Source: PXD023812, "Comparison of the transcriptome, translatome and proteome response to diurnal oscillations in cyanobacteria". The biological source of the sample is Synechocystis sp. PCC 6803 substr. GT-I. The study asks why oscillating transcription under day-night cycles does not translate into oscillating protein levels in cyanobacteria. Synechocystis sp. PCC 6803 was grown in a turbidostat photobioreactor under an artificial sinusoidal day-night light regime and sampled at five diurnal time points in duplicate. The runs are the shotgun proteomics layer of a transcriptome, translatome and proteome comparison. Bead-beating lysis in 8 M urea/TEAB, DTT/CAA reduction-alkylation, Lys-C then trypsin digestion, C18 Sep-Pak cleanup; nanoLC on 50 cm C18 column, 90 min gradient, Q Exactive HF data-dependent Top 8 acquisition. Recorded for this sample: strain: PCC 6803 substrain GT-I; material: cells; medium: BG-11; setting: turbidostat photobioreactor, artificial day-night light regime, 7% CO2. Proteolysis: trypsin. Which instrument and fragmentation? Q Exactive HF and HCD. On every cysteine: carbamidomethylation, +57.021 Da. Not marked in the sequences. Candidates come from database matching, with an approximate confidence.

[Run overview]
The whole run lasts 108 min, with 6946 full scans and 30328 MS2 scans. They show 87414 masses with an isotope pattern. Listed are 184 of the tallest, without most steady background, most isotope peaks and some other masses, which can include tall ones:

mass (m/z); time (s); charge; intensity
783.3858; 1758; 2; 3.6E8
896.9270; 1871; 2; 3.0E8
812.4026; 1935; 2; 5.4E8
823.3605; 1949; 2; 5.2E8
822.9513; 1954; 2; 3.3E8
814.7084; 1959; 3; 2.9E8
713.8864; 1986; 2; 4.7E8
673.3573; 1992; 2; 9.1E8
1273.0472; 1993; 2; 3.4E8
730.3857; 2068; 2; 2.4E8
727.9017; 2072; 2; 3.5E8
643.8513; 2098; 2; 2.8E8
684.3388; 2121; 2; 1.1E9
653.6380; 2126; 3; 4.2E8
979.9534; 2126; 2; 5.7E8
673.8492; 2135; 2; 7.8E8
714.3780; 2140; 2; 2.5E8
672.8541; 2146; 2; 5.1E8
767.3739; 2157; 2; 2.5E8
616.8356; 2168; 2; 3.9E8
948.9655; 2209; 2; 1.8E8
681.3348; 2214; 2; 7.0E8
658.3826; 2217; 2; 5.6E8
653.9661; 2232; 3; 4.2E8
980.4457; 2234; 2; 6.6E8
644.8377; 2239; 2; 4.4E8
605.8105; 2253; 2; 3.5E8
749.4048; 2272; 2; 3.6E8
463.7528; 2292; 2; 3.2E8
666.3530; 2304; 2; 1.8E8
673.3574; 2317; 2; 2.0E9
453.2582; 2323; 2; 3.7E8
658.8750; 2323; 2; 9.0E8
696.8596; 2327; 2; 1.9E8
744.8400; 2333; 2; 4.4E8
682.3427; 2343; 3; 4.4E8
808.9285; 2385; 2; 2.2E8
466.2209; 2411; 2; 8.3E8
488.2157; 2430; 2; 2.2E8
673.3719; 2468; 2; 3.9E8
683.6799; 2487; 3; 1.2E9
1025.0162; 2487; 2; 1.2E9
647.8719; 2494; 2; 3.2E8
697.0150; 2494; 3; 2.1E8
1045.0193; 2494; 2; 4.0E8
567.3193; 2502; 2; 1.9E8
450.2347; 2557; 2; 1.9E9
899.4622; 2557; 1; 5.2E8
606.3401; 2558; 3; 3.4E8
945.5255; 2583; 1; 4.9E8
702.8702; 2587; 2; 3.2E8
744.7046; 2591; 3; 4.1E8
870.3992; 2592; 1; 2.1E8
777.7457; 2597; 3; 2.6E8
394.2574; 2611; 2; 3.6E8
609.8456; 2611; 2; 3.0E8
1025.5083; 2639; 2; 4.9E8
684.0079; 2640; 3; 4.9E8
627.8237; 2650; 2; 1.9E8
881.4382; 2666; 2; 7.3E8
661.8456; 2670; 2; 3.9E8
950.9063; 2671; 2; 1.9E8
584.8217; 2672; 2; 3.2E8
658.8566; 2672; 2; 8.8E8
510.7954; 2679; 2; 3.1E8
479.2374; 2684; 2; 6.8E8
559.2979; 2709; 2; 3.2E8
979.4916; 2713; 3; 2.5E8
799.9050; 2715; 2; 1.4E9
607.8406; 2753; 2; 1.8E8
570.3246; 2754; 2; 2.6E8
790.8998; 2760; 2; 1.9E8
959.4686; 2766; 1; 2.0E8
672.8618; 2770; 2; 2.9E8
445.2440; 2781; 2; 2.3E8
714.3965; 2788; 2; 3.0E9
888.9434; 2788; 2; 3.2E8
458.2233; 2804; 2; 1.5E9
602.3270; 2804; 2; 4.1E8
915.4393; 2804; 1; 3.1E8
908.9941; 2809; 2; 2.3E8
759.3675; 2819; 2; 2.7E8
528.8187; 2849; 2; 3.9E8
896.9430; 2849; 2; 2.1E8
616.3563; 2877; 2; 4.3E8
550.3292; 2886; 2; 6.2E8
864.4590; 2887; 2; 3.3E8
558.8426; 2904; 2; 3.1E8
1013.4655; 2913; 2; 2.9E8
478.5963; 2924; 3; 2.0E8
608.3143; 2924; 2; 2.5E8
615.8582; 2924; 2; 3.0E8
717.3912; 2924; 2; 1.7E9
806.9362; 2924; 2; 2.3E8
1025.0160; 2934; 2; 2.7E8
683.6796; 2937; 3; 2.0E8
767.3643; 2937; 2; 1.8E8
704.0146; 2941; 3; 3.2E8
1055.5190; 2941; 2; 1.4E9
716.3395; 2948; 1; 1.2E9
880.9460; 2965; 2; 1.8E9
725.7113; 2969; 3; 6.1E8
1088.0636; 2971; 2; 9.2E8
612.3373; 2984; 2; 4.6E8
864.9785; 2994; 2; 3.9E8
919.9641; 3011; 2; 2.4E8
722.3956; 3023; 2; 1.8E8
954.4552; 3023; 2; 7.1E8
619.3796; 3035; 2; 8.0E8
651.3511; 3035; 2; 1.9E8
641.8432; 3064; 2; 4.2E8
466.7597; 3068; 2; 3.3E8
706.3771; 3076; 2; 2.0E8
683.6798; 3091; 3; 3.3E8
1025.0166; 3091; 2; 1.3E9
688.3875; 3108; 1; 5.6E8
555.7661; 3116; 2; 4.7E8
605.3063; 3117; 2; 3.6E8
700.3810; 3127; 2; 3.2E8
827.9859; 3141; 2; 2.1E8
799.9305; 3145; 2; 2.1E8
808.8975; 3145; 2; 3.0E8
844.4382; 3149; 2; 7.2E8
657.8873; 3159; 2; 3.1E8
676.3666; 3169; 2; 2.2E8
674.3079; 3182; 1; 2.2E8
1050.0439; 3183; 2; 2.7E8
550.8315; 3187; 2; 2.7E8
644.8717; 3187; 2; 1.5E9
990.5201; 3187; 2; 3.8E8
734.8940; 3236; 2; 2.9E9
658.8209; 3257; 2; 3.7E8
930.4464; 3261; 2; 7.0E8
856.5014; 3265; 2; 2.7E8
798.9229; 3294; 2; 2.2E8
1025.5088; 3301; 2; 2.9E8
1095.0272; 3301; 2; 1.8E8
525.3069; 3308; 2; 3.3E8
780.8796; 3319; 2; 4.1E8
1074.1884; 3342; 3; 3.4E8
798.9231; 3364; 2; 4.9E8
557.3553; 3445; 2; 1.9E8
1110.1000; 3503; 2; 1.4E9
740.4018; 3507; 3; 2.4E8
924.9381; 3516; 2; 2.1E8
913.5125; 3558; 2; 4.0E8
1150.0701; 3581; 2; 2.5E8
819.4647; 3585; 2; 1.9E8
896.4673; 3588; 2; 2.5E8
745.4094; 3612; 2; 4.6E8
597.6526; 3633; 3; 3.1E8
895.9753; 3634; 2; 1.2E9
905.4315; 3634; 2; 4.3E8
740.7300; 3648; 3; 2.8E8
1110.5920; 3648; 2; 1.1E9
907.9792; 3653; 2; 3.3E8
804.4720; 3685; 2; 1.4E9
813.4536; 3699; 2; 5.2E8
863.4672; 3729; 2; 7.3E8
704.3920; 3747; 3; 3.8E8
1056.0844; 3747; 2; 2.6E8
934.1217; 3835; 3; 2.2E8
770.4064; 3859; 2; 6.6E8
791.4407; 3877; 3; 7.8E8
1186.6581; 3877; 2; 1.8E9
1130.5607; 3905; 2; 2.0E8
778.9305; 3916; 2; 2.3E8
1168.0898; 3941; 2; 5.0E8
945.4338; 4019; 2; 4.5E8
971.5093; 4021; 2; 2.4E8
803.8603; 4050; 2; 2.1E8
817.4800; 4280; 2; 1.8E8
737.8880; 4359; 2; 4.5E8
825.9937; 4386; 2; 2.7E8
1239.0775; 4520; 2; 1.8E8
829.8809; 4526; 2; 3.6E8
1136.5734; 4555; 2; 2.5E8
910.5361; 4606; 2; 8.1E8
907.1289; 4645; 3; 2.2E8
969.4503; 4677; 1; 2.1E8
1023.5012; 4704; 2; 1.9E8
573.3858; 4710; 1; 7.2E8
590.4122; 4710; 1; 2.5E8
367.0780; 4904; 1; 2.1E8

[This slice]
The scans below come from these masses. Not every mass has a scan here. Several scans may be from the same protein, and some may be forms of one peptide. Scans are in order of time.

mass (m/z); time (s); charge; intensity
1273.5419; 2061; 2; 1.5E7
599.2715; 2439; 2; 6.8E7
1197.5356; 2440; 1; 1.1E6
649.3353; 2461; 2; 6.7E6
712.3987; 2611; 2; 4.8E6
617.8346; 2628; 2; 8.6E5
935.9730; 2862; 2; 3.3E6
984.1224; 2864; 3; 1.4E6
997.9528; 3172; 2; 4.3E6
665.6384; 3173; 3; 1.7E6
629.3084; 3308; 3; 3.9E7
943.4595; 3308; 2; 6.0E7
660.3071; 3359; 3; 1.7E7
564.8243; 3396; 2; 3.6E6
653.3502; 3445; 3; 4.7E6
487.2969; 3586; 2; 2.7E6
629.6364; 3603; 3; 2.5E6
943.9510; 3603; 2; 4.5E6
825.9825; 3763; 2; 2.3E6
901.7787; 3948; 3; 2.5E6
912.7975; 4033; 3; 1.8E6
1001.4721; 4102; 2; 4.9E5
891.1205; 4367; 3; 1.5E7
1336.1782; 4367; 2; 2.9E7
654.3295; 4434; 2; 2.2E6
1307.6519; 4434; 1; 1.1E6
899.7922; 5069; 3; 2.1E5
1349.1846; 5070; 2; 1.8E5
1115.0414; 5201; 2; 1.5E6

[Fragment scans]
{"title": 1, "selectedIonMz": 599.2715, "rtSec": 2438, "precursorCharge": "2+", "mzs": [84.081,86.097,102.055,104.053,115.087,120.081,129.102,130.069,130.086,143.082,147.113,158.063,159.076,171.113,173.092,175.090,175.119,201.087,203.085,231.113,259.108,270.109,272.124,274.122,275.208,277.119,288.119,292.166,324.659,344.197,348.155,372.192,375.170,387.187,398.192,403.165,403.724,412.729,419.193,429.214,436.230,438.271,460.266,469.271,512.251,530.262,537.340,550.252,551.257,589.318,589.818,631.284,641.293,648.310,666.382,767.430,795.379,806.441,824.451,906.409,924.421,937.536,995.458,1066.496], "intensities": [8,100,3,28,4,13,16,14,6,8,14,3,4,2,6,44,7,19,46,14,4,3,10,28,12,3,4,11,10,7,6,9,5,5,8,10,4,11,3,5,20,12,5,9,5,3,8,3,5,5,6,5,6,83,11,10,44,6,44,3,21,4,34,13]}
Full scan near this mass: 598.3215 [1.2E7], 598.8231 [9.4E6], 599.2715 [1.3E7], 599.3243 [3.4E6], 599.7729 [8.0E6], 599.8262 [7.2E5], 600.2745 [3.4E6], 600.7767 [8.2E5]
Ion assignments: y1 +R at 175.119, y3 +NF at 436.230, y4 +D at 551.257, y5 +P at 648.310, y5(2+) at 324.659, y6 +F at 795.379, y6(2+) at 398.192, y7 +E at 924.421, y8 +A at 995.458, y9 +A at 1066.496, b2 +MA at 203.085, b3 +A at 274.122, b4 +E at 403.165, y5-NH3 at 631.284, y7-H2O at 906.409, a2 at 175.090, a4 at 375.170, internal-AA-CO at 115.087, internal-AA at 143.082, internal-AE-CO at 173.092, internal-AE at 201.087, internal-EF-H2O at 259.108, internal-AAE at 272.124, internal-EF at 277.119, internal-AEF at 348.155, internal-AAEF at 419.193, E immonium at 102.055, M immonium at 104.053, F immonium at 120.081
Hits:
- MAAEFPDNFR (almost certain)

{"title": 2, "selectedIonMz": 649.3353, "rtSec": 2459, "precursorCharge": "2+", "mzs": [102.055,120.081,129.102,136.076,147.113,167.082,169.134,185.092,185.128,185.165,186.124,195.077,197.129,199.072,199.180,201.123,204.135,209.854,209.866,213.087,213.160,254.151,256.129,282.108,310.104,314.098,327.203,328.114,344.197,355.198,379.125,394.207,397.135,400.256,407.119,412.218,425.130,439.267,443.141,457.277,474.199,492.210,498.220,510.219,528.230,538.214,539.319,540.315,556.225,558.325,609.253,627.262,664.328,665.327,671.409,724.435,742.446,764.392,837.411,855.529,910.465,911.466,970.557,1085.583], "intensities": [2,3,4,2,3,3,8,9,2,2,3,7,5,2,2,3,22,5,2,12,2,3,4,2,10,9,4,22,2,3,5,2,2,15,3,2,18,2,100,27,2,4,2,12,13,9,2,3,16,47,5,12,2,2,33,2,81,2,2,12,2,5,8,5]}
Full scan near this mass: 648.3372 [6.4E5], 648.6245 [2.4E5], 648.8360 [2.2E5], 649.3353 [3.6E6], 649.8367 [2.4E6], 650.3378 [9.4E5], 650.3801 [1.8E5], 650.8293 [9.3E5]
Ion assignments: y1 +K at 147.113, y2 +G at 204.135, y4 +PV at 400.256, y5 +G at 457.277, y6 +T at 558.325, y7 +I at 671.409, y8 +A at 742.446, y9 +I at 855.529, y10 +D at 970.557, y11 +D at 1085.583, b2 +[Delta:H(2)C(2)]-EG at 213.087, b3 +D at 328.114, b4 +D at 443.141, b5 +I at 556.225, b6 +A at 627.262, y1-H2O at 129.102, y2-H2O at 186.124, y6-H2O at 540.315, y7-H2O(2+) at 327.203, y8-H2O at 724.435, b2-H2O at 195.077, b3-H2O at 310.104, b4-H2O at 425.130, b5-H2O at 538.214, b6-H2O at 609.253, a2 at 185.092, a5 at 528.230, internal-PV-CO at 169.134, internal-IA at 185.128, internal-PV at 197.129, internal-GPV at 254.151, internal-TGP at 256.129, internal-TGPV at 355.198, E immonium at 102.055
Hits:
- [Delta:H(2)C(2)]-EGDDIAITGPVGK (highly likely)

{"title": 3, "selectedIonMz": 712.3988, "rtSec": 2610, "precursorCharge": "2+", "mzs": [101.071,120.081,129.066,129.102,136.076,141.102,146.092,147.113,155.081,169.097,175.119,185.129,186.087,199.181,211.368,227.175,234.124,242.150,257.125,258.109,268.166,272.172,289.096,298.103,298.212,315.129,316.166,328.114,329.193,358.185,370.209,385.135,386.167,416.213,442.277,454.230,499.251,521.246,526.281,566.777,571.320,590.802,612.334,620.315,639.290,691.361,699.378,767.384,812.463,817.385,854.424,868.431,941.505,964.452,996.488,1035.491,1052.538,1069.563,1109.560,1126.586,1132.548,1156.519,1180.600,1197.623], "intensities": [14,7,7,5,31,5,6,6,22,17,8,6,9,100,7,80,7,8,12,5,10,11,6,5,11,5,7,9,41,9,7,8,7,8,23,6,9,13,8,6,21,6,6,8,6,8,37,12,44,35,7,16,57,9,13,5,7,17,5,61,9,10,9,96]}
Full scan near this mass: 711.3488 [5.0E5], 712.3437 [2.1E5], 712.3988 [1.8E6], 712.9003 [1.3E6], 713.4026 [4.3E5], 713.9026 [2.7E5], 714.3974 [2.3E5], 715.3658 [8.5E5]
Ion assignments: y1 +R at 175.119, y2 +P at 272.172, y3 +G at 329.193, y4 +L at 442.277, y5 +E at 571.320, y6 +Q at 699.378, y7 +L at 812.463, y8 +E at 941.505, y9 +Q at 1069.563, y10 +G at 1126.586, y11 +A at 1197.623, b2 +LL at 227.175, b3 +A at 298.212, b6 +GQE at 612.334, y9-NH3 at 1052.538, y9-H2O(2+) at 526.281, y10-NH3 at 1109.560, y11-NH3 at 1180.600, y11-NH3(2+) at 590.802, a2 at 199.181, internal-AG at 129.066, internal-GP at 155.081, internal-LA at 185.129, internal-GQ at 186.087, internal-LQ at 242.150, internal-AGQ at 257.125, internal-QE at 258.109, internal-LGP at 268.166, internal-GQE at 315.129, internal-LAGQ at 370.209, internal-AGQE at 386.167, internal-QELQ at 499.251, Q immonium at 101.071
Hits:
- LLAGQELQELGPR (almost certain)

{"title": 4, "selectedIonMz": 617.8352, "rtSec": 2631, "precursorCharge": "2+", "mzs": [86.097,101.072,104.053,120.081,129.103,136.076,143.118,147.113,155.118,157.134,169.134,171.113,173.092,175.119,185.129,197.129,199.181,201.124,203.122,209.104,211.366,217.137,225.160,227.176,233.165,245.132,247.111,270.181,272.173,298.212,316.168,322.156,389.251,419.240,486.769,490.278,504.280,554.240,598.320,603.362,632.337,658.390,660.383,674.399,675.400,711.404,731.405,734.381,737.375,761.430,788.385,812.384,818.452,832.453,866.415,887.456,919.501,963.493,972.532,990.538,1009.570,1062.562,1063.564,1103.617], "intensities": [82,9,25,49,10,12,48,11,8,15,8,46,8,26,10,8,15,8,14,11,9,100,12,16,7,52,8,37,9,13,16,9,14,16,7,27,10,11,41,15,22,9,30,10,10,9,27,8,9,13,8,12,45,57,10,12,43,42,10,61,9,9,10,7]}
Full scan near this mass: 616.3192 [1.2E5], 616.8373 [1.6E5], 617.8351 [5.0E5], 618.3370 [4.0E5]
Ion assignments: y1 +R at 175.119, y3 +PF at 419.240, y4 +A at 490.278, y5 +I at 603.362, y6 +G at 660.383, y7 +T at 761.430, y8 +G at 818.452, y9 +T at 919.501, y10 +A at 990.538, y11 +L at 1103.617, b2 +ML at 245.132, b3 +A at 316.168, y10-H2O at 972.532, y10-H2O(2+) at 486.769, a2 at 217.137, internal-GI-CO at 143.118, internal-LA-CO at 157.134, internal-GI at 171.113, internal-AT at 173.092, internal-LA at 185.129, L/I immonium at 86.097, M immonium at 104.053, F immonium at 120.081
Hits:
- MLATGTGIAPFR (almost certain)

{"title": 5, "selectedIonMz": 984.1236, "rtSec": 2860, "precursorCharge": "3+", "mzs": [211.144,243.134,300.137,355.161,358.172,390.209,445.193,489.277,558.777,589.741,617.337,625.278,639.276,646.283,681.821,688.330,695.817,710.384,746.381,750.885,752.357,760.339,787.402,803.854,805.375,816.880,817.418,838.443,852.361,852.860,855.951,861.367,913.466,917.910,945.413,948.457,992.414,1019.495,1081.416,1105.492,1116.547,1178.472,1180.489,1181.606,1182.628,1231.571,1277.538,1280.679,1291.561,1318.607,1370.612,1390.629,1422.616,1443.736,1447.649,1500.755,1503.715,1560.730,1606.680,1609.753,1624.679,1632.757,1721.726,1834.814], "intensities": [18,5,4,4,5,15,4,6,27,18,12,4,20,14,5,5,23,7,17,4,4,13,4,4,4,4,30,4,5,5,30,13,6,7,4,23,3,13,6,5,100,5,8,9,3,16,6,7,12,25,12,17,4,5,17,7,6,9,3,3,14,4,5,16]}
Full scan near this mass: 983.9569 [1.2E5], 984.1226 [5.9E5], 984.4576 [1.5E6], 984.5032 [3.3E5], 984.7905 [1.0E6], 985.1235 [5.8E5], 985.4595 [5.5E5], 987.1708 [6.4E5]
Ion assignments: y3 +SQR at 390.209, y4 +V at 489.277, y5 +Q at 617.337, y6 +E at 746.381, y7 +A at 817.418, y8 +M at 948.457, y9 +A at 1019.495, y10 +P at 1116.547, y10(2+) at 558.777, y11 +D at 1231.571, y12 +S at 1318.607, y13 +E at 1447.649, y14 +L at 1560.730, y24(2+) at 1370.612, b2 +IP at 211.144, b9 at 1105.492, b11 +GE at 1291.561, b11(2+) at 646.283, b12 +V at 1390.629, b12(2+) at 695.817, b13 +L at 1503.715, b13(2+) at 752.357, b14 +E at 1632.757, b14(2+) at 816.880, b16 +SD at 1834.814, b16(2+) at 917.910, internal-LE at 243.134, internal-PAM at 300.137, internal-LESD at 445.193
Hits:
- IPPETDHEWGEVLESDPAMAEQVSQR (almost certain)

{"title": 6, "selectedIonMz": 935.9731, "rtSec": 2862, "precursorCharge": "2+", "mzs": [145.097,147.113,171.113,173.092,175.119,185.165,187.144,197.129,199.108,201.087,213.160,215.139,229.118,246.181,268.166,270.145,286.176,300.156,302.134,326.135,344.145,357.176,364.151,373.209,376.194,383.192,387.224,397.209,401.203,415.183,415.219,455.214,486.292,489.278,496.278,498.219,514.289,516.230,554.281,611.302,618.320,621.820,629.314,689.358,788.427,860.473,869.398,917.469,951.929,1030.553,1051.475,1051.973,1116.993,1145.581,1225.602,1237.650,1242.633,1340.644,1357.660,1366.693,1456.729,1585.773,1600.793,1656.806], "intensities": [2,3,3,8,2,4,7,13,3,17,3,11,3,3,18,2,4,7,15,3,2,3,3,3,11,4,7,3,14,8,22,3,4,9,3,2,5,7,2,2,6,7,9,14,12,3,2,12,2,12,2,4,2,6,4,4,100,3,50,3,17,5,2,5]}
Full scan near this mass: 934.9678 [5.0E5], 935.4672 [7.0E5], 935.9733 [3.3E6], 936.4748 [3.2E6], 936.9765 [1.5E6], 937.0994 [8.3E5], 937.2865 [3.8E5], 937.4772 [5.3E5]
Ion assignments: y1 +R at 175.119, y3 +SN at 376.194, y4 +I at 489.278, y5 +E at 618.320, y6 +A at 689.358, y7 +V at 788.427, y8 +E at 917.469, y9 +L at 1030.553, y10 +D at 1145.581, y11 +P at 1242.633, y11(2+) at 621.820, y12 +D at 1357.660, y13 +V at 1456.729, y14 +E at 1585.773, y15 +A at 1656.806, b2 +IT at 215.139, b3 +A at 286.176, b4 +E at 415.219, b5 +V at 514.289, b6 +D at 629.314, y11-NH3 at 1225.602, y12-NH3 at 1340.644, b2-H2O at 197.129, b3-H2O at 268.166, b4-H2O at 397.209, b5-H2O at 496.278, b6-H2O at 611.302, a2 at 187.144, a4 at 387.224, a5 at 486.292, internal-TA-CO at 145.097, internal-VA at 171.113, internal-TA at 173.092, internal-AE at 201.087, internal-EV at 229.118, internal-AEV at 300.156, internal-TAE at 302.134, internal-EVD-H2O at 326.135, internal-EVD at 344.145, internal-TAEV at 401.203, internal-AEVD at 415.183, internal-PDLE at 455.214, internal-PDLEV at 554.281
Hits:
- ITAEVDPDLEVAEISNR (almost certain)

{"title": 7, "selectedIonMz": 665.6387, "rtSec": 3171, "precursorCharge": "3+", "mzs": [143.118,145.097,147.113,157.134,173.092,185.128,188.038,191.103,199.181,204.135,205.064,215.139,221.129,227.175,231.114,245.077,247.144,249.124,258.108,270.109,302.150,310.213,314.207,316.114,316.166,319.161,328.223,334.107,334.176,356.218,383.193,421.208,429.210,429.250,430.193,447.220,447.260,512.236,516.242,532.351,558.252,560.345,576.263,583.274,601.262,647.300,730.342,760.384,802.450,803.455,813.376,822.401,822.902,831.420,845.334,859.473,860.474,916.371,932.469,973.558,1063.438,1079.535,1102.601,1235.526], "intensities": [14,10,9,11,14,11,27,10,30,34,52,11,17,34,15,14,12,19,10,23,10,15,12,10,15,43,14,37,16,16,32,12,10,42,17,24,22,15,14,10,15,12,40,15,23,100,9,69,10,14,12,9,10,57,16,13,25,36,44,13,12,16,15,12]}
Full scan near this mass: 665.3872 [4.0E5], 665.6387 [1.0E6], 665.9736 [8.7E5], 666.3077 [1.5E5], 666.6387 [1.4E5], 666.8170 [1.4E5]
Ion assignments: y1 +K at 147.113, y2 +G at 204.135, y3 +N[Deamidated] at 319.161, y4 +Q at 447.220, y5 +E at 576.263, y6 +A at 647.300, y7 +L at 760.384, y8 +A at 831.420, y9 +T at 932.469, y10 +F at 1079.535, b2 +GM[Oxidation] at 205.064, b3 +E at 334.107, b6 +PGI at 601.262, b8 +DE at 845.334, b9 +A at 916.371, b10 +F at 1063.438, b12 +TA at 1235.526, y4-H2O at 429.210, y4-NH3 at 430.193, y5-H2O at 558.252, y16-H2O(2+) at 822.401, b3-CH4SO at 270.109, internal-TA-CO at 145.097, internal-AL-CO at 157.134, internal-TA at 173.092, internal-AL at 185.128, internal-FT-CO at 221.129, internal-FT-H2O at 231.114, internal-DE at 245.077, internal-FT at 249.124, internal-EQ at 258.108, internal-DEA at 316.114, internal-PGID at 383.193, internal-PGIDE at 512.236, internal-PGIDEA at 583.274, y16-H2O(2+) isotope at 822.902
Hits:
- GM[Oxidation]EPGIDEAFTALAEQN[Deamidated]GK (almost certain)

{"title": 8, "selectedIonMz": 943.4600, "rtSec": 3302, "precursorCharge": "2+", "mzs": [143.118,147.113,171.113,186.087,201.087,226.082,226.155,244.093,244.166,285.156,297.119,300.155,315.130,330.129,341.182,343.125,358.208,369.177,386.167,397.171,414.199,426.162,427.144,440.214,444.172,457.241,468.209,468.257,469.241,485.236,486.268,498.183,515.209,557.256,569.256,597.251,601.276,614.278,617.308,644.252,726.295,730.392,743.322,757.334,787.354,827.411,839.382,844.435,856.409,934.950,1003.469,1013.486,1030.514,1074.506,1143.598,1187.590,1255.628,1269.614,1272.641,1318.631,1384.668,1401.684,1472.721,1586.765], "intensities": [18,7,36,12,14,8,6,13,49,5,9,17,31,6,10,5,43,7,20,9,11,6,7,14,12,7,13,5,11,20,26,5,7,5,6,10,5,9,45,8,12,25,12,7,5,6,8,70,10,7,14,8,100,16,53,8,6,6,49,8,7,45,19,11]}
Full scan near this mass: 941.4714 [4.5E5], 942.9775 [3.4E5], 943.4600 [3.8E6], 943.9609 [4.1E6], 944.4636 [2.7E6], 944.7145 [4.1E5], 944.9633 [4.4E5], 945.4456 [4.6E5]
Ion assignments: y1 +K at 147.113, y2 +P at 244.166, y3 +N at 358.208, y4 +Q at 486.268, y5 +M at 617.308, y6 +L at 730.392, y7 +N at 844.435, y8 +W at 1030.514, y9 +L at 1143.598, y10 +E at 1272.641, y11 +E at 1401.684, y12 +A at 1472.721, y13 +N at 1586.765, b2 +VA at 171.113, b3 +E at 300.155, b4 +N at 414.199, b5 +A at 485.236, b6 +E at 614.278, b7 +E at 743.322, b8 +L at 856.409, b11 +WNL at 1269.614, y2-H2O at 226.155, y3-NH3 at 341.182, y4-H2O at 468.257, y4-NH3 at 469.241, y7-NH3 at 827.411, y8-NH3 at 1013.486, y11-NH3 at 1384.668, b4-NH3 at 397.171, b5-NH3 at 468.209, b6-NH3 at 597.251, b7-NH3 at 726.295, b8-NH3 at 839.382, a2 at 143.118, a5 at 457.241, p-NH3(2+) at 934.950, internal-NA at 186.087, internal-AE at 201.087, internal-EN-H2O at 226.082, internal-EN at 244.093, internal-AEN-H2O at 297.119, internal-AEN at 315.130, internal-AEE at 330.129, internal-AENA at 386.167, internal-ENAE at 444.172
Hits:
- VAENAEELWNLMQNPK (almost certain)

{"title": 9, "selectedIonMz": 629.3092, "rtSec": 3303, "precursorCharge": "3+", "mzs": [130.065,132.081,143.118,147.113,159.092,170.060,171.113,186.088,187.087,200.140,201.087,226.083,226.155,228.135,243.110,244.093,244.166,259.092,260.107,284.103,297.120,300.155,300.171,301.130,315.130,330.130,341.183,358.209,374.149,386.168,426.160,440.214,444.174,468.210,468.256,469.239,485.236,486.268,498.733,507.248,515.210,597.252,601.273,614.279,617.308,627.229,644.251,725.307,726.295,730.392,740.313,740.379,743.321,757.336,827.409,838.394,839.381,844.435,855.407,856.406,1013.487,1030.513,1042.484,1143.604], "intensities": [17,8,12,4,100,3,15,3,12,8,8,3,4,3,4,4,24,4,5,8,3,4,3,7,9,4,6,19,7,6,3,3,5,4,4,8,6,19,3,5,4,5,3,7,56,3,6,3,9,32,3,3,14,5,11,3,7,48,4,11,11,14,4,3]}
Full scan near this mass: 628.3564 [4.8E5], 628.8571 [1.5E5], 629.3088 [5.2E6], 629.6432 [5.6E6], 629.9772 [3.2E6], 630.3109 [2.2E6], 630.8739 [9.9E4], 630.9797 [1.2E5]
The same neutral mass as scan 8, in a different charge state and at about the same time. Recurring here: that scan's y2, y3, y4, y5, y6, y7, y8 and y9.
Ion assignments: y1 +K at 147.113, y2 +P at 244.166, y3 +N at 358.209, y4 +Q at 486.268, y5 +M at 617.308, y6 +L at 730.392, y7 +N at 844.435, y8 +W at 1030.513, y9 +L at 1143.604, b2 +VA at 171.113, b3 +E at 300.155, b5 +NA at 485.236, b6 +E at 614.279, b7 +E at 743.321, b8 +L at 856.406, b9 +W at 1042.484, y2-H2O at 226.155, y3-NH3 at 341.183, y4-H2O at 468.256, y4-NH3 at 469.239, y7-NH3 at 827.409, y8-NH3 at 1013.487, y8-NH3(2+) at 507.248, b5-NH3 at 468.210, b6-NH3 at 597.252, b7-H2O at 725.307, b7-NH3 at 726.295, b8-H2O at 838.394, b8-NH3 at 839.381, a2 at 143.118, internal-NA at 186.088, internal-NL-CO at 200.140, internal-AE at 201.087, internal-EN-H2O at 226.083, internal-NL at 228.135, internal-QN at 243.110, internal-EN at 244.093, internal-EE at 259.092, internal-MQ at 260.107, internal-AEN-H2O at 297.120, internal-LW at 300.171, internal-WN at 301.130, internal-AEN at 315.130, internal-AEE at 330.130, internal-MQN at 374.149, internal-AENA at 386.168, internal-ENAE at 444.174, W immonium at 159.092
Hits:
- VAENAEELWNLMQNPK (almost certain)

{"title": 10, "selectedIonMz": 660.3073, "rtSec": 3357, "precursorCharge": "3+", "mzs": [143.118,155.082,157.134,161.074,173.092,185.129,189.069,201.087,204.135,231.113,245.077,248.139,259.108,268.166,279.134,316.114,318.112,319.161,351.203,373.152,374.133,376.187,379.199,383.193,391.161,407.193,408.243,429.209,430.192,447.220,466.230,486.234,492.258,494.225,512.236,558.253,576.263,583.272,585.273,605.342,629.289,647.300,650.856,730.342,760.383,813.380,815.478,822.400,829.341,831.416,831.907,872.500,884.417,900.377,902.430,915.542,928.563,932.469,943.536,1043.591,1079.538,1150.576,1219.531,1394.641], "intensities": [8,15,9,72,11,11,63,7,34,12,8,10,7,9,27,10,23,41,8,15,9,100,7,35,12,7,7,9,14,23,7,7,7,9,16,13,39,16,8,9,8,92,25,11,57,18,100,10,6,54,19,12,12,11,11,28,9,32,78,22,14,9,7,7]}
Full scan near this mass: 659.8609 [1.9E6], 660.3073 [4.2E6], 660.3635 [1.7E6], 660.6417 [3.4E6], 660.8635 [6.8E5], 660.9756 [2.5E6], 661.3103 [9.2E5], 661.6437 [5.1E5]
Against scan 7, this peptide measures about 15.99 Da lighter. Recurring here: scan 7's y3, y4, y5, y6, y7, y8, y9 and y10. Shifted by that mass: scan 7's b2 to 189.069, b3 to 318.112, b6 to 585.273, b8 to 829.341, b9 to 900.377.
Ion assignments: y2 +GK at 204.135, y3 +N[Deamidated] at 319.161, y4 +Q at 447.220, y5 +E at 576.263, y6 +A at 647.300, y7 +L at 760.383, y8 +A at 831.416, y9 +T at 932.469, y10 +F at 1079.538, y11 +A at 1150.576, y13 +DE at 1394.641, b2 +GM at 189.069, b3 +E at 318.112, b6 +PGI at 585.273, b8 +DE at 829.341, b9 +A at 900.377, b12 +FTA at 1219.531, y4-H2O at 429.209, y4-NH3 at 430.192, y5-H2O at 558.253, y6-H2O at 629.289, y16-H2O(2+) at 822.400, a2 at 161.074, internal-PG at 155.082, internal-AL-CO at 157.134, internal-TA at 173.092, internal-AL at 185.129, internal-EA at 201.087, internal-DE at 245.077, internal-PGI at 268.166, internal-DEA at 316.114, internal-PGID at 383.193, internal-PGIDE at 512.236, internal-PGIDEA at 583.272
Hits:
- GMEPGIDEAFTALAEQN[Deamidated]GK (almost certain)

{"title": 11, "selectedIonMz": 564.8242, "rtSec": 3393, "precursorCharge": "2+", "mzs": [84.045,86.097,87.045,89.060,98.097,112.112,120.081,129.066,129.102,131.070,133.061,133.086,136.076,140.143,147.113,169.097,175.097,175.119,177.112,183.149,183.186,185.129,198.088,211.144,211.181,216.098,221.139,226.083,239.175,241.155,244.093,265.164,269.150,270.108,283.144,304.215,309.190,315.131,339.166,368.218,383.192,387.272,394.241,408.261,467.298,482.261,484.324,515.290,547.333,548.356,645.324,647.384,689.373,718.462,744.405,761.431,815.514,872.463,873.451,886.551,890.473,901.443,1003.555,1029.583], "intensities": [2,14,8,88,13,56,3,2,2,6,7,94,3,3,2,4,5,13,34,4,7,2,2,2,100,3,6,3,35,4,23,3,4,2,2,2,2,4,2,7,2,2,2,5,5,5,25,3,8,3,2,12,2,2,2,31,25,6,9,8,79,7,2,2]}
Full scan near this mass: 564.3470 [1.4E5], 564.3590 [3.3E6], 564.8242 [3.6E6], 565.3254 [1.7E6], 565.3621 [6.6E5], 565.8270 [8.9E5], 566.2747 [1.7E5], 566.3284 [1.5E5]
Ion assignments: y1 +R at 175.119, y3 +LV at 387.272, y4 +P at 484.324, y5 +Y at 647.384, y6 +N at 761.431, y7 +E at 890.473, y8 +L at 1003.555, b2 +[Delta:H(2)C(2)]-VL at 239.175, b3 +E at 368.218, b4 +N at 482.261, b5 +Y at 645.324, y4-NH3 at 467.298, y6-NH3 at 744.405, y7-H2O at 872.463, y7-NH3 at 873.451, a1 at 98.097, a2 at 211.181, internal-PL-CO at 183.149, internal-PL at 211.144, internal-EN-CO at 216.098, internal-EN-H2O at 226.083, internal-EN at 244.093, E-H2O immonium at 84.045, L/I immonium at 86.097, Y immonium at 136.076
Hits:
- [Delta:H(2)C(2)]-VLENYPLVR (more likely than not)

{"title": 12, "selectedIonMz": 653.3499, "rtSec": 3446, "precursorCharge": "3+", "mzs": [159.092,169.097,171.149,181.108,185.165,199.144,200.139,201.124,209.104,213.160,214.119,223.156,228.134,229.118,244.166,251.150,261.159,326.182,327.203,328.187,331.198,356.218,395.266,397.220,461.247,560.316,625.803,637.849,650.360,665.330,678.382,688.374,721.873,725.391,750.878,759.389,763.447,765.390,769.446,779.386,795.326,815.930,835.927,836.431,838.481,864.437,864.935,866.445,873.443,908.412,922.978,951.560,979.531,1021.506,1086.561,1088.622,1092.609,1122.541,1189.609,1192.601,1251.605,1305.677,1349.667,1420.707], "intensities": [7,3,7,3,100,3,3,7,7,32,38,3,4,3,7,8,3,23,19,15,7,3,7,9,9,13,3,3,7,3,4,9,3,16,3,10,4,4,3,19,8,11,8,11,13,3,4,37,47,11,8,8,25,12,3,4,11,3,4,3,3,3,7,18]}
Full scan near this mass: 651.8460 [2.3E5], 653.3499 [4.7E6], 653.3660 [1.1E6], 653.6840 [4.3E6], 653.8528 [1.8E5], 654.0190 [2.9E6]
Ion assignments: y3 +HLG at 326.182, y4 +A at 397.220, y7 +TQV at 725.391, y8 +I at 838.481, y9 +L at 951.560, y10 +H at 1088.622, y12(2+) +GE at 637.849, y14(2+) +NE at 759.389, y15(2+) +L at 815.930, y16(2+) +D at 873.443, y17(2+) +V at 922.978, b2 +LV at 213.160, b3 +D at 328.187, y14-NH3(2+) at 750.878, y16-H2O(2+) at 864.437, y16-NH3(2+) at 864.935, a2 at 185.165, internal-AH-CO at 181.108, internal-LN-CO at 200.139, internal-DL-CO at 201.124, internal-AH at 209.104, internal-HL-CO at 223.156, internal-LN at 228.134, internal-DL at 229.118, internal-HL at 251.150
Hits:
- LVDLNEGEHLITQVAHLG (almost certain)

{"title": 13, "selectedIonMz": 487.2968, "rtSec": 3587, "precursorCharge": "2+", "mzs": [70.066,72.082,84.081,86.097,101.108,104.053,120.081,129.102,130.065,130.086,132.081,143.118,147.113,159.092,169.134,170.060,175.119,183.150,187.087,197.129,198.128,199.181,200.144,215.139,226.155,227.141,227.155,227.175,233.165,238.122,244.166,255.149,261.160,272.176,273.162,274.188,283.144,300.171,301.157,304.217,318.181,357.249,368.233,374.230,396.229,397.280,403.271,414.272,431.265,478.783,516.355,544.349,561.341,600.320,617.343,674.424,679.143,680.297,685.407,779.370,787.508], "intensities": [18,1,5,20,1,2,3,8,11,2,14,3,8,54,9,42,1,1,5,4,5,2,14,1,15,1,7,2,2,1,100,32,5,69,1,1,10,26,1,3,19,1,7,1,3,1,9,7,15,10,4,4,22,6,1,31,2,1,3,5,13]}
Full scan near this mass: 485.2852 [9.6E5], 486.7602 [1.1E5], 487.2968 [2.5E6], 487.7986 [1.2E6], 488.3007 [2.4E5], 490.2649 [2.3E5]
Ion assignments: y1 +K at 147.113, y2 +P at 244.166, y3 +I at 357.249, y4 +G at 414.272, y5 +F at 561.341, y6 +I at 674.424, y7 +L at 787.508, b2 +WL at 300.171, b5 +IFG at 617.343, y1-H2O at 129.102, y1-NH3 at 130.086, y2-H2O at 226.155, y2-NH3 at 227.141, a2 at 272.176, p-NH3(2+) at 478.783, internal-LI-CO at 199.181, internal-LI at 227.175, internal-IF-CO at 233.165, internal-IF at 261.160, internal-IFG at 318.181, internal-LIFG at 431.265, P immonium at 70.066, K-NH3 immonium at 84.081, L/I immonium at 86.097, K immonium at 101.108, F immonium at 120.081, W immonium at 159.092
Hits:
- WLIFGIPK (almost certain)

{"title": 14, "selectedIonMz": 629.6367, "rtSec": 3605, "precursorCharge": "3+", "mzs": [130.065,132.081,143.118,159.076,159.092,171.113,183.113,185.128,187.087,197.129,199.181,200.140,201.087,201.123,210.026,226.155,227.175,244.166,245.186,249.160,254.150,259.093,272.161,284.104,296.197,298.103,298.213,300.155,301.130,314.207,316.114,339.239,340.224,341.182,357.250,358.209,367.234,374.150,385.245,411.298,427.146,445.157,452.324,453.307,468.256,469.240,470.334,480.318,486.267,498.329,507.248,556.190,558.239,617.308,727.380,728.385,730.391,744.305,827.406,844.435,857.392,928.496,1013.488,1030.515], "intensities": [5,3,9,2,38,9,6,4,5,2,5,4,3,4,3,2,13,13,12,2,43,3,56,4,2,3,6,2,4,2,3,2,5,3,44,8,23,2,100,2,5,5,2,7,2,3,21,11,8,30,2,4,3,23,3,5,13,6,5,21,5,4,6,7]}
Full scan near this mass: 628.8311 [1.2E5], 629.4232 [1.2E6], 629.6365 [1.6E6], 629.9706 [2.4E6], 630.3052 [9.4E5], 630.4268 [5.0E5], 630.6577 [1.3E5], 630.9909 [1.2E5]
Against scan 9, the neutral mass is about 0.98 Da heavier. The peaks in common include that scan's b3, y2, y3, y4, y5, y6, y7 and y8. Shifted by that mass: scan 9's b7 to 744.305, b8 to 857.392.
Ion assignments: y2 +PK at 244.166, y3 +N at 358.209, y4 +Q at 486.267, y5 +M at 617.308, y6 +L at 730.391, y7 +N at 844.435, y8 +W at 1030.515, b2 +VA at 171.113, b3 +E at 300.155, b7 at 744.305, b8 +L at 857.392, y2-H2O at 226.155, y3-NH3 at 341.182, y4-H2O at 468.256, y4-NH3 at 469.240, y7-NH3 at 827.406, y8-NH3 at 1013.488, y8-NH3(2+) at 507.248, a2 at 143.118, a3 at 272.161, internal-AEN[Deamidated]-H2O at 298.103, internal-AEN[Deamidated] at 316.114, internal-MQN at 374.150, internal-EN[Deamidated]AE at 445.157, W immonium at 159.092
Hits:
- VAEN[Deamidated]AEELWNLMQNPK (highly likely)

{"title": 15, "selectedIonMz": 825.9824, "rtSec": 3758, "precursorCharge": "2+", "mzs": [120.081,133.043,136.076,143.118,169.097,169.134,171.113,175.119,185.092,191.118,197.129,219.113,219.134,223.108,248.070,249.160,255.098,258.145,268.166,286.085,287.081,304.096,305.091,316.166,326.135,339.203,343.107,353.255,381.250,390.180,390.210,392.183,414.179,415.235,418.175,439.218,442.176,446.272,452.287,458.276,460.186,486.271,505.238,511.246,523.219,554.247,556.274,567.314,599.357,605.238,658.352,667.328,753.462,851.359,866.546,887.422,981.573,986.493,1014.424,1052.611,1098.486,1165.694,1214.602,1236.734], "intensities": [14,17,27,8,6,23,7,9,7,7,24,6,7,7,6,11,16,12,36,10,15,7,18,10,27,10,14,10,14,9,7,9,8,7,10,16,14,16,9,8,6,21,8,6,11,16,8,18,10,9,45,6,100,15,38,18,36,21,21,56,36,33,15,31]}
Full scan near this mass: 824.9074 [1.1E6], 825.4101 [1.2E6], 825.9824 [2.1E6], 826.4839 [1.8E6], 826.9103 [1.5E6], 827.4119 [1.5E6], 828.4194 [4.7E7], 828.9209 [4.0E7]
Ion assignments: y1 +R at 175.119, y4 +AVT at 446.272, y7 +PPL at 753.462, y8 +I at 866.546, y9 +D at 981.573, y10 +A at 1052.611, y11 +I at 1165.694, y12 +A at 1236.734, b2 +AF at 219.113, b3 +P at 316.166, b4 +V at 415.235, b5 +A at 486.271, b6 +I at 599.357, a2 at 191.118, a5 at 458.276, internal-PVA at 268.166, internal-PVAI at 381.250, internal-PVAIA at 452.287, internal-PVAIAD at 567.314, F immonium at 120.081
Hits:
- AFPVAIADIPPLAVTR (almost certain)

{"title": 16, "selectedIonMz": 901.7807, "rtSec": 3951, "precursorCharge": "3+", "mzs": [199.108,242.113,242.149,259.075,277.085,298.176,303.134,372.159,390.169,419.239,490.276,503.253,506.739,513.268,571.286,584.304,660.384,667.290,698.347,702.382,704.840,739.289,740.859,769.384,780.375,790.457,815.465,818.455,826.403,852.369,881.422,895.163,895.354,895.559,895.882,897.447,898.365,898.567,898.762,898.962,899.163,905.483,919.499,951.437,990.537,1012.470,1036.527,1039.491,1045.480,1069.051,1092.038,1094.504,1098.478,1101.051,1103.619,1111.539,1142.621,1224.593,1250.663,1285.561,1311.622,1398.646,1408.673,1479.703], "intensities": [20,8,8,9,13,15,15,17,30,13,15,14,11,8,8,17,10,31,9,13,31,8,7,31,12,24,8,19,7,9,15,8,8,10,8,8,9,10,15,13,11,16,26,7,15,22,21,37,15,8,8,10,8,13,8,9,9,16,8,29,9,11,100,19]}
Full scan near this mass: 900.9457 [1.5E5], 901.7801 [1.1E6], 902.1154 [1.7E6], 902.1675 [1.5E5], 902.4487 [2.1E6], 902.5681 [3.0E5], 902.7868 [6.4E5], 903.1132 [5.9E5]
Relative to scan 4, this peptide measures about 1468.66 Da heavier. Recurring here: that scan's y3, y4, y6, y8, y9, y10 and y11.
Ion assignments: y3 +PFR at 419.239, y4 +A at 490.276, y6 +GI at 660.384, y8 +GT at 818.455, y9 +T at 919.499, y10 +A at 990.537, y11 +L at 1103.619, y12 +M[Oxidation] at 1250.663, y21(2+) at 1101.051, b2 +EM[Oxidation] at 277.085, b3 +L at 390.169, b4 +L at 503.253, y21-CH4SO(2+) at 1069.051, y21-H2O(2+) at 1092.038, b2-H2O at 259.075, b3-H2O at 372.159, internal-GIA at 242.149
Hits:
- EM[Oxidation]LLPPDEDANIVM[Oxidation]LATGTGIAPFR (highly likely)

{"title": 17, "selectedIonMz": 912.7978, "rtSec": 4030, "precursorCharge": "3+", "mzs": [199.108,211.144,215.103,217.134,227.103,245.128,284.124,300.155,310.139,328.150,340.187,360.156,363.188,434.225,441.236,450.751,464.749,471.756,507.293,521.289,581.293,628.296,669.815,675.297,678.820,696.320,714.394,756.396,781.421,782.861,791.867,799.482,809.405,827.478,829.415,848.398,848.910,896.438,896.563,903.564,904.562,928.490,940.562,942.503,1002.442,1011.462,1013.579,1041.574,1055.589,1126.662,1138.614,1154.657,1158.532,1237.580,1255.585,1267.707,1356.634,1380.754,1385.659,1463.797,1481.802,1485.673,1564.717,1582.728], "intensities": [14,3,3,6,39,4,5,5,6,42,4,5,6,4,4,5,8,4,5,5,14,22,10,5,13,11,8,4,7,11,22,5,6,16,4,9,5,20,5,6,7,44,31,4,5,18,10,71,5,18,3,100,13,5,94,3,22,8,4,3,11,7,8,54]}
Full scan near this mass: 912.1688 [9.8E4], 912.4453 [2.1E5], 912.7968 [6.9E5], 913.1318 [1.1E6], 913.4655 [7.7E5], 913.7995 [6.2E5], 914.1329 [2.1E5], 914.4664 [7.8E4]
Ion assignments: y3 +SEK at 363.188, y4 +A at 434.225, y5 +F at 581.293, y6 +D at 696.320, y7 +L at 809.405, y8 +S at 896.438, y9 +D at 1011.462, y10 +F at 1158.532, y11 +P at 1255.585, y11(2+) at 628.296, y12 +T at 1356.634, y12(2+) at 678.820, y13 +E at 1485.673, y14 +P at 1582.728, y14(2+) at 791.867, b2 +VD at 215.103, b7 at 781.421, b8 +F at 928.490, b8(2+) at 464.749, b9 +I at 1041.574, b9(2+) at 521.289, b10 +L at 1154.657, b12 +PE at 1380.754, b13 +T at 1481.802, y11-H2O at 1237.580, y12-H2O(2+) at 669.815, y14-H2O at 1564.717, y14-H2O(2+) at 782.861, b13-H2O at 1463.797, a9 at 1013.579, a10 at 1126.662, internal-TP at 199.108, internal-LP at 211.144, internal-PF-CO at 217.134, internal-PE at 227.103, internal-PF at 245.128, internal-PET-H2O at 310.139, internal-PET at 328.150, internal-LPE at 340.187, internal-PFD at 360.156, internal-LPET at 441.236, internal-PFDSLD at 675.297, internal-PVRDVF at 714.394
Hits:
- VDPVRDVFILPETPFDSLDFASEK (almost certain)

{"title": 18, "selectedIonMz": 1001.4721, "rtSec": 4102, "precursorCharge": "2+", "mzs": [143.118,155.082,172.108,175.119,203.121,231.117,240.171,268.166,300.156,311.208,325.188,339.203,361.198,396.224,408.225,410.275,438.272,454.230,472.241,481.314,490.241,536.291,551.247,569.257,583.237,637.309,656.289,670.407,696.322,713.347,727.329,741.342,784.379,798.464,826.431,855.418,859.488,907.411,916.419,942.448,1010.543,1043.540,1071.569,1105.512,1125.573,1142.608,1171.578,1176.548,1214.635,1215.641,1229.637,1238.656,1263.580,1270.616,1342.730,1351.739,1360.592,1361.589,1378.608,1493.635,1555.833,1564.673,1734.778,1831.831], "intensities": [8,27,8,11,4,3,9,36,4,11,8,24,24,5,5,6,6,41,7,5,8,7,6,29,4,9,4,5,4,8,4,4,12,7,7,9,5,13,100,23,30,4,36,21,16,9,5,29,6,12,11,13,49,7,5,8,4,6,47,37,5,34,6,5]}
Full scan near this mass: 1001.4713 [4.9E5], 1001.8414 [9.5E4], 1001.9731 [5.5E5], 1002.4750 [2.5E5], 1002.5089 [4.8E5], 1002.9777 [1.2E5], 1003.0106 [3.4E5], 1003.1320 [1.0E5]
Ion assignments: y1 +R at 175.119, y2 +W at 361.198, y3 +E at 490.241, y4 +F at 637.309, y5 +F at 784.379, y6 +A at 855.418, y7 +S at 942.448, y8 +Y at 1105.512, y9 +A at 1176.548, y10 +S at 1263.580, y11 +N[Deamidated] at 1378.608, y12 +D at 1493.635, y13 +A at 1564.673, y15 +GL at 1734.778, y16 +P at 1831.831, y16(2+) at 916.419, b3 +GIP at 268.166, b4 +G at 325.188, b5 +L at 438.272, y11-H2O at 1360.592, y11-NH3 at 1361.589, y16-H2O(2+) at 907.411, a2 at 143.118, a3 at 240.171, a5 at 410.275, internal-PG at 155.082, internal-LAD at 300.156, internal-PGLA at 339.203, internal-PGLAD at 454.230, internal-PGLADN[Deamidated] at 569.257
Hits:
- GIPGLADN[Deamidated]SAYSAFFEWR (almost certain)

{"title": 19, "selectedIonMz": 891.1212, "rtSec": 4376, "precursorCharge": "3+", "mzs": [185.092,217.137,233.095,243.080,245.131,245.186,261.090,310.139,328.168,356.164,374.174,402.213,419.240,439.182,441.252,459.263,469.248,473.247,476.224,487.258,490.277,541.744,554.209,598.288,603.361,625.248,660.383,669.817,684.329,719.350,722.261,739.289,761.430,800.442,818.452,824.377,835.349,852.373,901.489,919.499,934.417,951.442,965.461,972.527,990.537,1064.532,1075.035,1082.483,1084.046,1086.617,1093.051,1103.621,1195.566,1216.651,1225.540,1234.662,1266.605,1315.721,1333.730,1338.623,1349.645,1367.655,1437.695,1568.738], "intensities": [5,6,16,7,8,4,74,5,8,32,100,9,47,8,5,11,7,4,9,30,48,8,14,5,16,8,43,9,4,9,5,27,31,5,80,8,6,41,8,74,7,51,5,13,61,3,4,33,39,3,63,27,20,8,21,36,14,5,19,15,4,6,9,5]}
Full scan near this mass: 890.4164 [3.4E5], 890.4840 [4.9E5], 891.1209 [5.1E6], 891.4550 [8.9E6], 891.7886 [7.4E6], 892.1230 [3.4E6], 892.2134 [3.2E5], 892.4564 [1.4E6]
Relative to scan 16, this peptide measures about 31.98 Da lighter. Recurring here: scan 16's y3, y4, y6, y8, y9, y10 and y11.
Ion assignments: y3 +PFR at 419.240, y4 +A at 490.277, y5 +I at 603.361, y6 +G at 660.383, y7 +T at 761.430, y8 +G at 818.452, y9 +T at 919.499, y10 +A at 990.537, y11 +L at 1103.621, y12 +M at 1234.662, y13 +V at 1333.730, y21(2+) at 1093.051, b2 +EM at 261.090, b3 +L at 374.174, b4 +L at 487.258, b11 at 1225.540, b12 +I at 1338.623, b13 +V at 1437.695, b14 +M at 1568.738, y3-NH3 at 402.213, y4-NH3 at 473.247, y8-H2O at 800.442, y9-H2O at 901.489, y10-H2O at 972.527, y12-H2O at 1216.651, y13-H2O at 1315.721, y21-H2O(2+) at 1084.046, b2-H2O at 243.080, b3-H2O at 356.164, b4-H2O at 469.248, a2 at 233.095, a4 at 459.263, internal-ML-CO at 217.137, internal-ML at 245.131, internal-PPD at 310.139, internal-PPDE at 439.182, internal-PPDED at 554.209, internal-PPDEDA at 625.248
Hits:
- EMLLPPDEDANIVMLATGTGIAPFR (almost certain)

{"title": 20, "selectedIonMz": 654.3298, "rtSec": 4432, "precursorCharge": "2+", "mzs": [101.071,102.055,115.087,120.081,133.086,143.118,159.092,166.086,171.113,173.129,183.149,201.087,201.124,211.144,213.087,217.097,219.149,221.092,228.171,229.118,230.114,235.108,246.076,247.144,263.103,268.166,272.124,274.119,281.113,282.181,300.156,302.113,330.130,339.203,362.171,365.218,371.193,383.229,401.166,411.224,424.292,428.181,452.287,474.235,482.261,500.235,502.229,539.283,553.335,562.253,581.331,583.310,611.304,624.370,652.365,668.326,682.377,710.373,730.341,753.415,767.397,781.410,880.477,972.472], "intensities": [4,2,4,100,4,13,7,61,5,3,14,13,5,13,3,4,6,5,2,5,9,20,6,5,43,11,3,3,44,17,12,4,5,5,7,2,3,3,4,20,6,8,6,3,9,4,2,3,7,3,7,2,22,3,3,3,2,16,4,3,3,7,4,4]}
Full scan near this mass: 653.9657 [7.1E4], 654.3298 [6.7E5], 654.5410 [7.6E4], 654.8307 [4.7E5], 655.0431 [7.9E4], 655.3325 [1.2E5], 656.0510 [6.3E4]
Ion assignments: y1 +F at 166.086, y2 +D at 281.113, y3 +F at 428.181, b2 +GL at 171.113, b3 +P at 268.166, b5 +LA at 452.287, b6 +E at 581.331, b7 +A at 652.365, b8 +E at 781.410, b9 +V at 880.477, y2-H2O at 263.103, a2 at 143.118, a5 at 424.292, a6 at 553.335, a7 at 624.370, a8 at 753.415, internal-LP-CO at 183.149, internal-AE at 201.087, internal-EV-CO at 201.124, internal-LP at 211.144, internal-VF-CO at 219.149, internal-EV at 229.118, internal-VF at 247.144, internal-AEA at 272.124, internal-PLA at 282.181, internal-AEV at 300.156, internal-EAE at 330.130, internal-VFD at 362.171, internal-AEAE at 401.166, internal-PLAE at 411.224, internal-PLAEA at 482.261, internal-PLAEAE at 611.304, E immonium at 102.055, F immonium at 120.081
Hits:
- GLPLAEAEVFDF (almost certain)

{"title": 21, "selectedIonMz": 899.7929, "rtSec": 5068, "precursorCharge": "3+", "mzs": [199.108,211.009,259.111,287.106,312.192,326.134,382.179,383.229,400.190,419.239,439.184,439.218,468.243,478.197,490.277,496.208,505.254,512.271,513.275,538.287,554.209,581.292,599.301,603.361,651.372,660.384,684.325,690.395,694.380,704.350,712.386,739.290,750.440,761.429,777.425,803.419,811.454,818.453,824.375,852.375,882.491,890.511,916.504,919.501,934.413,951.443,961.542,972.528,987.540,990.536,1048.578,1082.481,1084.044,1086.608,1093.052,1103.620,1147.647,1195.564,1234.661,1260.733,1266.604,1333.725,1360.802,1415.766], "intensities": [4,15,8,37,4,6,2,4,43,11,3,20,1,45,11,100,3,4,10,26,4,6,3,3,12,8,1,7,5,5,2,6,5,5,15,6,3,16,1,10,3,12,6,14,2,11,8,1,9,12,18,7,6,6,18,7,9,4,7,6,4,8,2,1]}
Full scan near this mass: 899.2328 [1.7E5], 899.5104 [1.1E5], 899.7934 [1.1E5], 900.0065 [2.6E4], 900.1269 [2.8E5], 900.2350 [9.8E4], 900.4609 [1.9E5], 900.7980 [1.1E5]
Compared with scan 19, this peptide measures about 26.02 Da heavier. Shared peaks include that scan's y7, y8, y9, y10, y11, y12, y13 and y21(2+). Shifted by that mass: scan 19's b2 to 287.106, b3 to 400.190, b4 to 513.275.
Ion assignments: y3 +PFR at 419.239, y4 +A at 490.277, y5 +I at 603.361, y6 +G at 660.384, y7 +T at 761.429, y8 +G at 818.453, y9 +T at 919.501, y10 +A at 990.536, y11 +L at 1103.620, y12 +M at 1234.661, y13 +V at 1333.725, y21(2+) at 1093.052, b2 +[Delta:H(2)C(2)]-EM at 287.106, b3 +L at 400.190, b4 +L at 513.275, b8 at 951.443, y10-H2O at 972.528, y21-H2O(2+) at 1084.044, b3-H2O at 382.179, a2 at 259.111, internal-PPDE at 439.184, internal-PPDED at 554.209
Hits:
- [Delta:H(2)C(2)]-EMLLPPDEDANIVMLATGTGIAPFR (highly likely)

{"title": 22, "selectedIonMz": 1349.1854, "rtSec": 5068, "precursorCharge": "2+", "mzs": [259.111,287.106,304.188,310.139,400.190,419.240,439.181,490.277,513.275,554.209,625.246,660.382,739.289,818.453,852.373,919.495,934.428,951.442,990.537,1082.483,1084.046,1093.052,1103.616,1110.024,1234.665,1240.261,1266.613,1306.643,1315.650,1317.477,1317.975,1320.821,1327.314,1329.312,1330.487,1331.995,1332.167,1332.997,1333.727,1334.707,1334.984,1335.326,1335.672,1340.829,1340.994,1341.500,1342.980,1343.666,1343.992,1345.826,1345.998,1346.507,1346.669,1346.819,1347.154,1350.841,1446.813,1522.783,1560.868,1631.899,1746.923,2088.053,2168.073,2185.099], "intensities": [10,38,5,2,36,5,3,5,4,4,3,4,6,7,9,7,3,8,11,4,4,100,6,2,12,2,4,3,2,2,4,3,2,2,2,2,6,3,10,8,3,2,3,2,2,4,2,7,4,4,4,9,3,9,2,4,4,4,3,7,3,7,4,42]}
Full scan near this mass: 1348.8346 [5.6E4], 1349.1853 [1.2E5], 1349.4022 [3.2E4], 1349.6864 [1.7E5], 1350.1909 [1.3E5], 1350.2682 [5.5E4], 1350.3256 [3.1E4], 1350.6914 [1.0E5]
The same neutral mass as scan 21, in a different charge state and at about the same time. The peaks in common include scan 21's y6, y8, y9, y10, y11, y12, y13 and y21(2+).
Ion assignments: y3 +PFR at 419.240, y4 +A at 490.277, y6 +GI at 660.382, y8 +GT at 818.453, y9 +T at 919.495, y10 +A at 990.537, y11 +L at 1103.616, y12 +M at 1234.665, y13 +V at 1333.727, y14 +I at 1446.813, y15 +N at 1560.868, y16 +A at 1631.899, y17 +D at 1746.923, y20 +PDE at 2088.053, y21 +P at 2185.099, y21(2+) at 1093.052, b2 +[Delta:H(2)C(2)]-EM at 287.106, b3 +L at 400.190, b4 +L at 513.275, b8 at 951.442, y21-NH3 at 2168.073, y21-H2O(2+) at 1084.046, a2 at 259.111, internal-PPD at 310.139, internal-PPDE at 439.181, internal-PPDED at 554.209, internal-PPDEDA at 625.246
Hits:
- [Delta:H(2)C(2)]-EMLLPPDEDANIVMLATGTGIAPFR (highly likely)

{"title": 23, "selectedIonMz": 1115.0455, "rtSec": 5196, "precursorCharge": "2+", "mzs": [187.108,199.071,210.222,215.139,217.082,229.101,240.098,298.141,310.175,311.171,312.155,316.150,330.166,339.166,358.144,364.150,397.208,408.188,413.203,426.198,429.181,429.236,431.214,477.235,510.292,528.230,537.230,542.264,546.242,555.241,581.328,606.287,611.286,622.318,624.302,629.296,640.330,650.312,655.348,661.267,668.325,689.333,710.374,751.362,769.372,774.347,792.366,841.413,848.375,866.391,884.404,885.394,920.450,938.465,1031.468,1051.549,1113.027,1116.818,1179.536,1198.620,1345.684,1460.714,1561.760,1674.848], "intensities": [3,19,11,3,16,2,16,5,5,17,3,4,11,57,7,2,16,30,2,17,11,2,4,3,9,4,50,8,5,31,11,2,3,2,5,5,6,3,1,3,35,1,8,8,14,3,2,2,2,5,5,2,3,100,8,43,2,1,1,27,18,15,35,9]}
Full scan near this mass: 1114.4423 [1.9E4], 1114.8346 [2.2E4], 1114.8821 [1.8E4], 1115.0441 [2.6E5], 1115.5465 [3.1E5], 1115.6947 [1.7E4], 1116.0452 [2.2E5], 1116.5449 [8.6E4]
Ion assignments: y2 +YK at 310.175, y3 +S at 397.208, y4 +L at 510.292, y5 +A at 581.328, y6 +E at 710.374, y7 +M at 841.413, y8 +P at 938.465, y9 +L at 1051.549, y10 +F at 1198.620, y11 +F at 1345.684, y12 +D at 1460.714, y13 +T at 1561.760, y14 +I at 1674.848, b2 +[Gln->pyro-Glu]-QQ at 240.098, b3 +V at 339.166, b4 +S at 426.198, b5 +E at 555.241, b6 +I at 668.325, b7 +T at 769.372, b8 +D at 884.404, b9 +F at 1031.468, y8-H2O at 920.450, b4-H2O at 408.188, b5-H2O at 537.230, b6-H2O at 650.312, b7-H2O at 751.362, b8-H2O at 866.391, a3 at 311.171, a6 at 640.330, internal-VS at 187.108, internal-SE-H2O at 199.071, internal-IT at 215.139, internal-SE at 217.082, internal-PM at 229.101, internal-VSE-H2O at 298.141, internal-SEI-H2O at 312.155, internal-VSE at 316.150, internal-SEI at 330.166, internal-PME at 358.144, internal-TDF at 364.150, internal-PMEA at 429.181, internal-VSEI at 429.236, internal-SEIT at 431.214, internal-ITDF at 477.235, internal-PMEAL at 542.264, internal-PMEALS at 629.296
Hits:
- [Gln->pyro-Glu]-QQVSEITDFFLPMEALSYK (almost certain)

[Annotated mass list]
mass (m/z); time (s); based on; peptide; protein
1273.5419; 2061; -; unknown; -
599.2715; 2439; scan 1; MAAEFPDNFR; petH
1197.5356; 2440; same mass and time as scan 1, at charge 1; MAAEFPDNFR; petH
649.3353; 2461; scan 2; [Delta:H(2)C(2)]-EGDDIAITGPVGK; petH
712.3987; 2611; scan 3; LLAGQELQELGPR; parC
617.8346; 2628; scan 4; MLATGTGIAPFR; petH
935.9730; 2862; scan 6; ITAEVDPDLEVAEISNR; sll0936
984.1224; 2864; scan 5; IPPETDHEWGEVLESDPAMAEQVSQR; sll0936
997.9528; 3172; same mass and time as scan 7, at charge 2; GM[Oxidation]EPGIDEAFTALAEQN[Deamidated]GK; petH
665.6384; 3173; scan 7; GM[Oxidation]EPGIDEAFTALAEQN[Deamidated]GK; petH
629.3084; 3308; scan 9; VAENAEELWNLMQNPK; petH
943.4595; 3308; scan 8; VAENAEELWNLMQNPK; petH
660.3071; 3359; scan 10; GMEPGIDEAFTALAEQN[Deamidated]GK; petH
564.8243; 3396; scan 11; [Delta:H(2)C(2)]-VLENYPLVR (uncertain); petH, if the peptide is right
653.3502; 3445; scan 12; LVDLNEGEHLITQVAHLG; parC
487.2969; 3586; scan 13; WLIFGIPK; petH
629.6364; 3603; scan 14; VAEN[Deamidated]AEELWNLMQNPK; petH
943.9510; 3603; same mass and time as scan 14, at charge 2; VAEN[Deamidated]AEELWNLMQNPK; petH
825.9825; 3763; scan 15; AFPVAIADIPPLAVTR; parC
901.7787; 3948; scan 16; EM[Oxidation]LLPPDEDANIVM[Oxidation]LATGTGIAPFR; petH
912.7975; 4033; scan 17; VDPVRDVFILPETPFDSLDFASEK; sll0936
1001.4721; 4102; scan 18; GIPGLADN[Deamidated]SAYSAFFEWR; gst1
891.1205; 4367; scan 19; EMLLPPDEDANIVMLATGTGIAPFR; petH
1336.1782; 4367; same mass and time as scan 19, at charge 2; EMLLPPDEDANIVMLATGTGIAPFR; petH
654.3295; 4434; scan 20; GLPLAEAEVFDF; rfbC
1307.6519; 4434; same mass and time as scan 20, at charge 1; GLPLAEAEVFDF; rfbC
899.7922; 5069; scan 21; [Delta:H(2)C(2)]-EMLLPPDEDANIVMLATGTGIAPFR; petH
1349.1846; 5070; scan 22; [Delta:H(2)C(2)]-EMLLPPDEDANIVMLATGTGIAPFR; petH
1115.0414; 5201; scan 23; [Gln->pyro-Glu]-QQVSEITDFFLPMEALSYK; sll0936

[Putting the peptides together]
- Scans 1, 2, 4, 7, 8, 9, 10, 13, 14, 16, 19, 21 and 22: 7 peptides of Ferredoxin--NADP reductase (petH, Q55318). These scans cover residues 240-277, 298-305, 318-327, 350-365 and 375-393 of its 413 residues. Scan 11 may belong here too.
- Scans 3, 12 and 15: 3 peptides of DNA topoisomerase 4 subunit A (parC, P73077). These scans cover residues 660-675, 719-731 and 903-920 of its 920 residues.
- Scans 5, 6, 17 and 23: 4 peptides of Uncharacterized protein sll0936 (sll0936, P72861). These scans cover residues 21-37, 340-358, 415-438 and 453-478 of its 501 residues.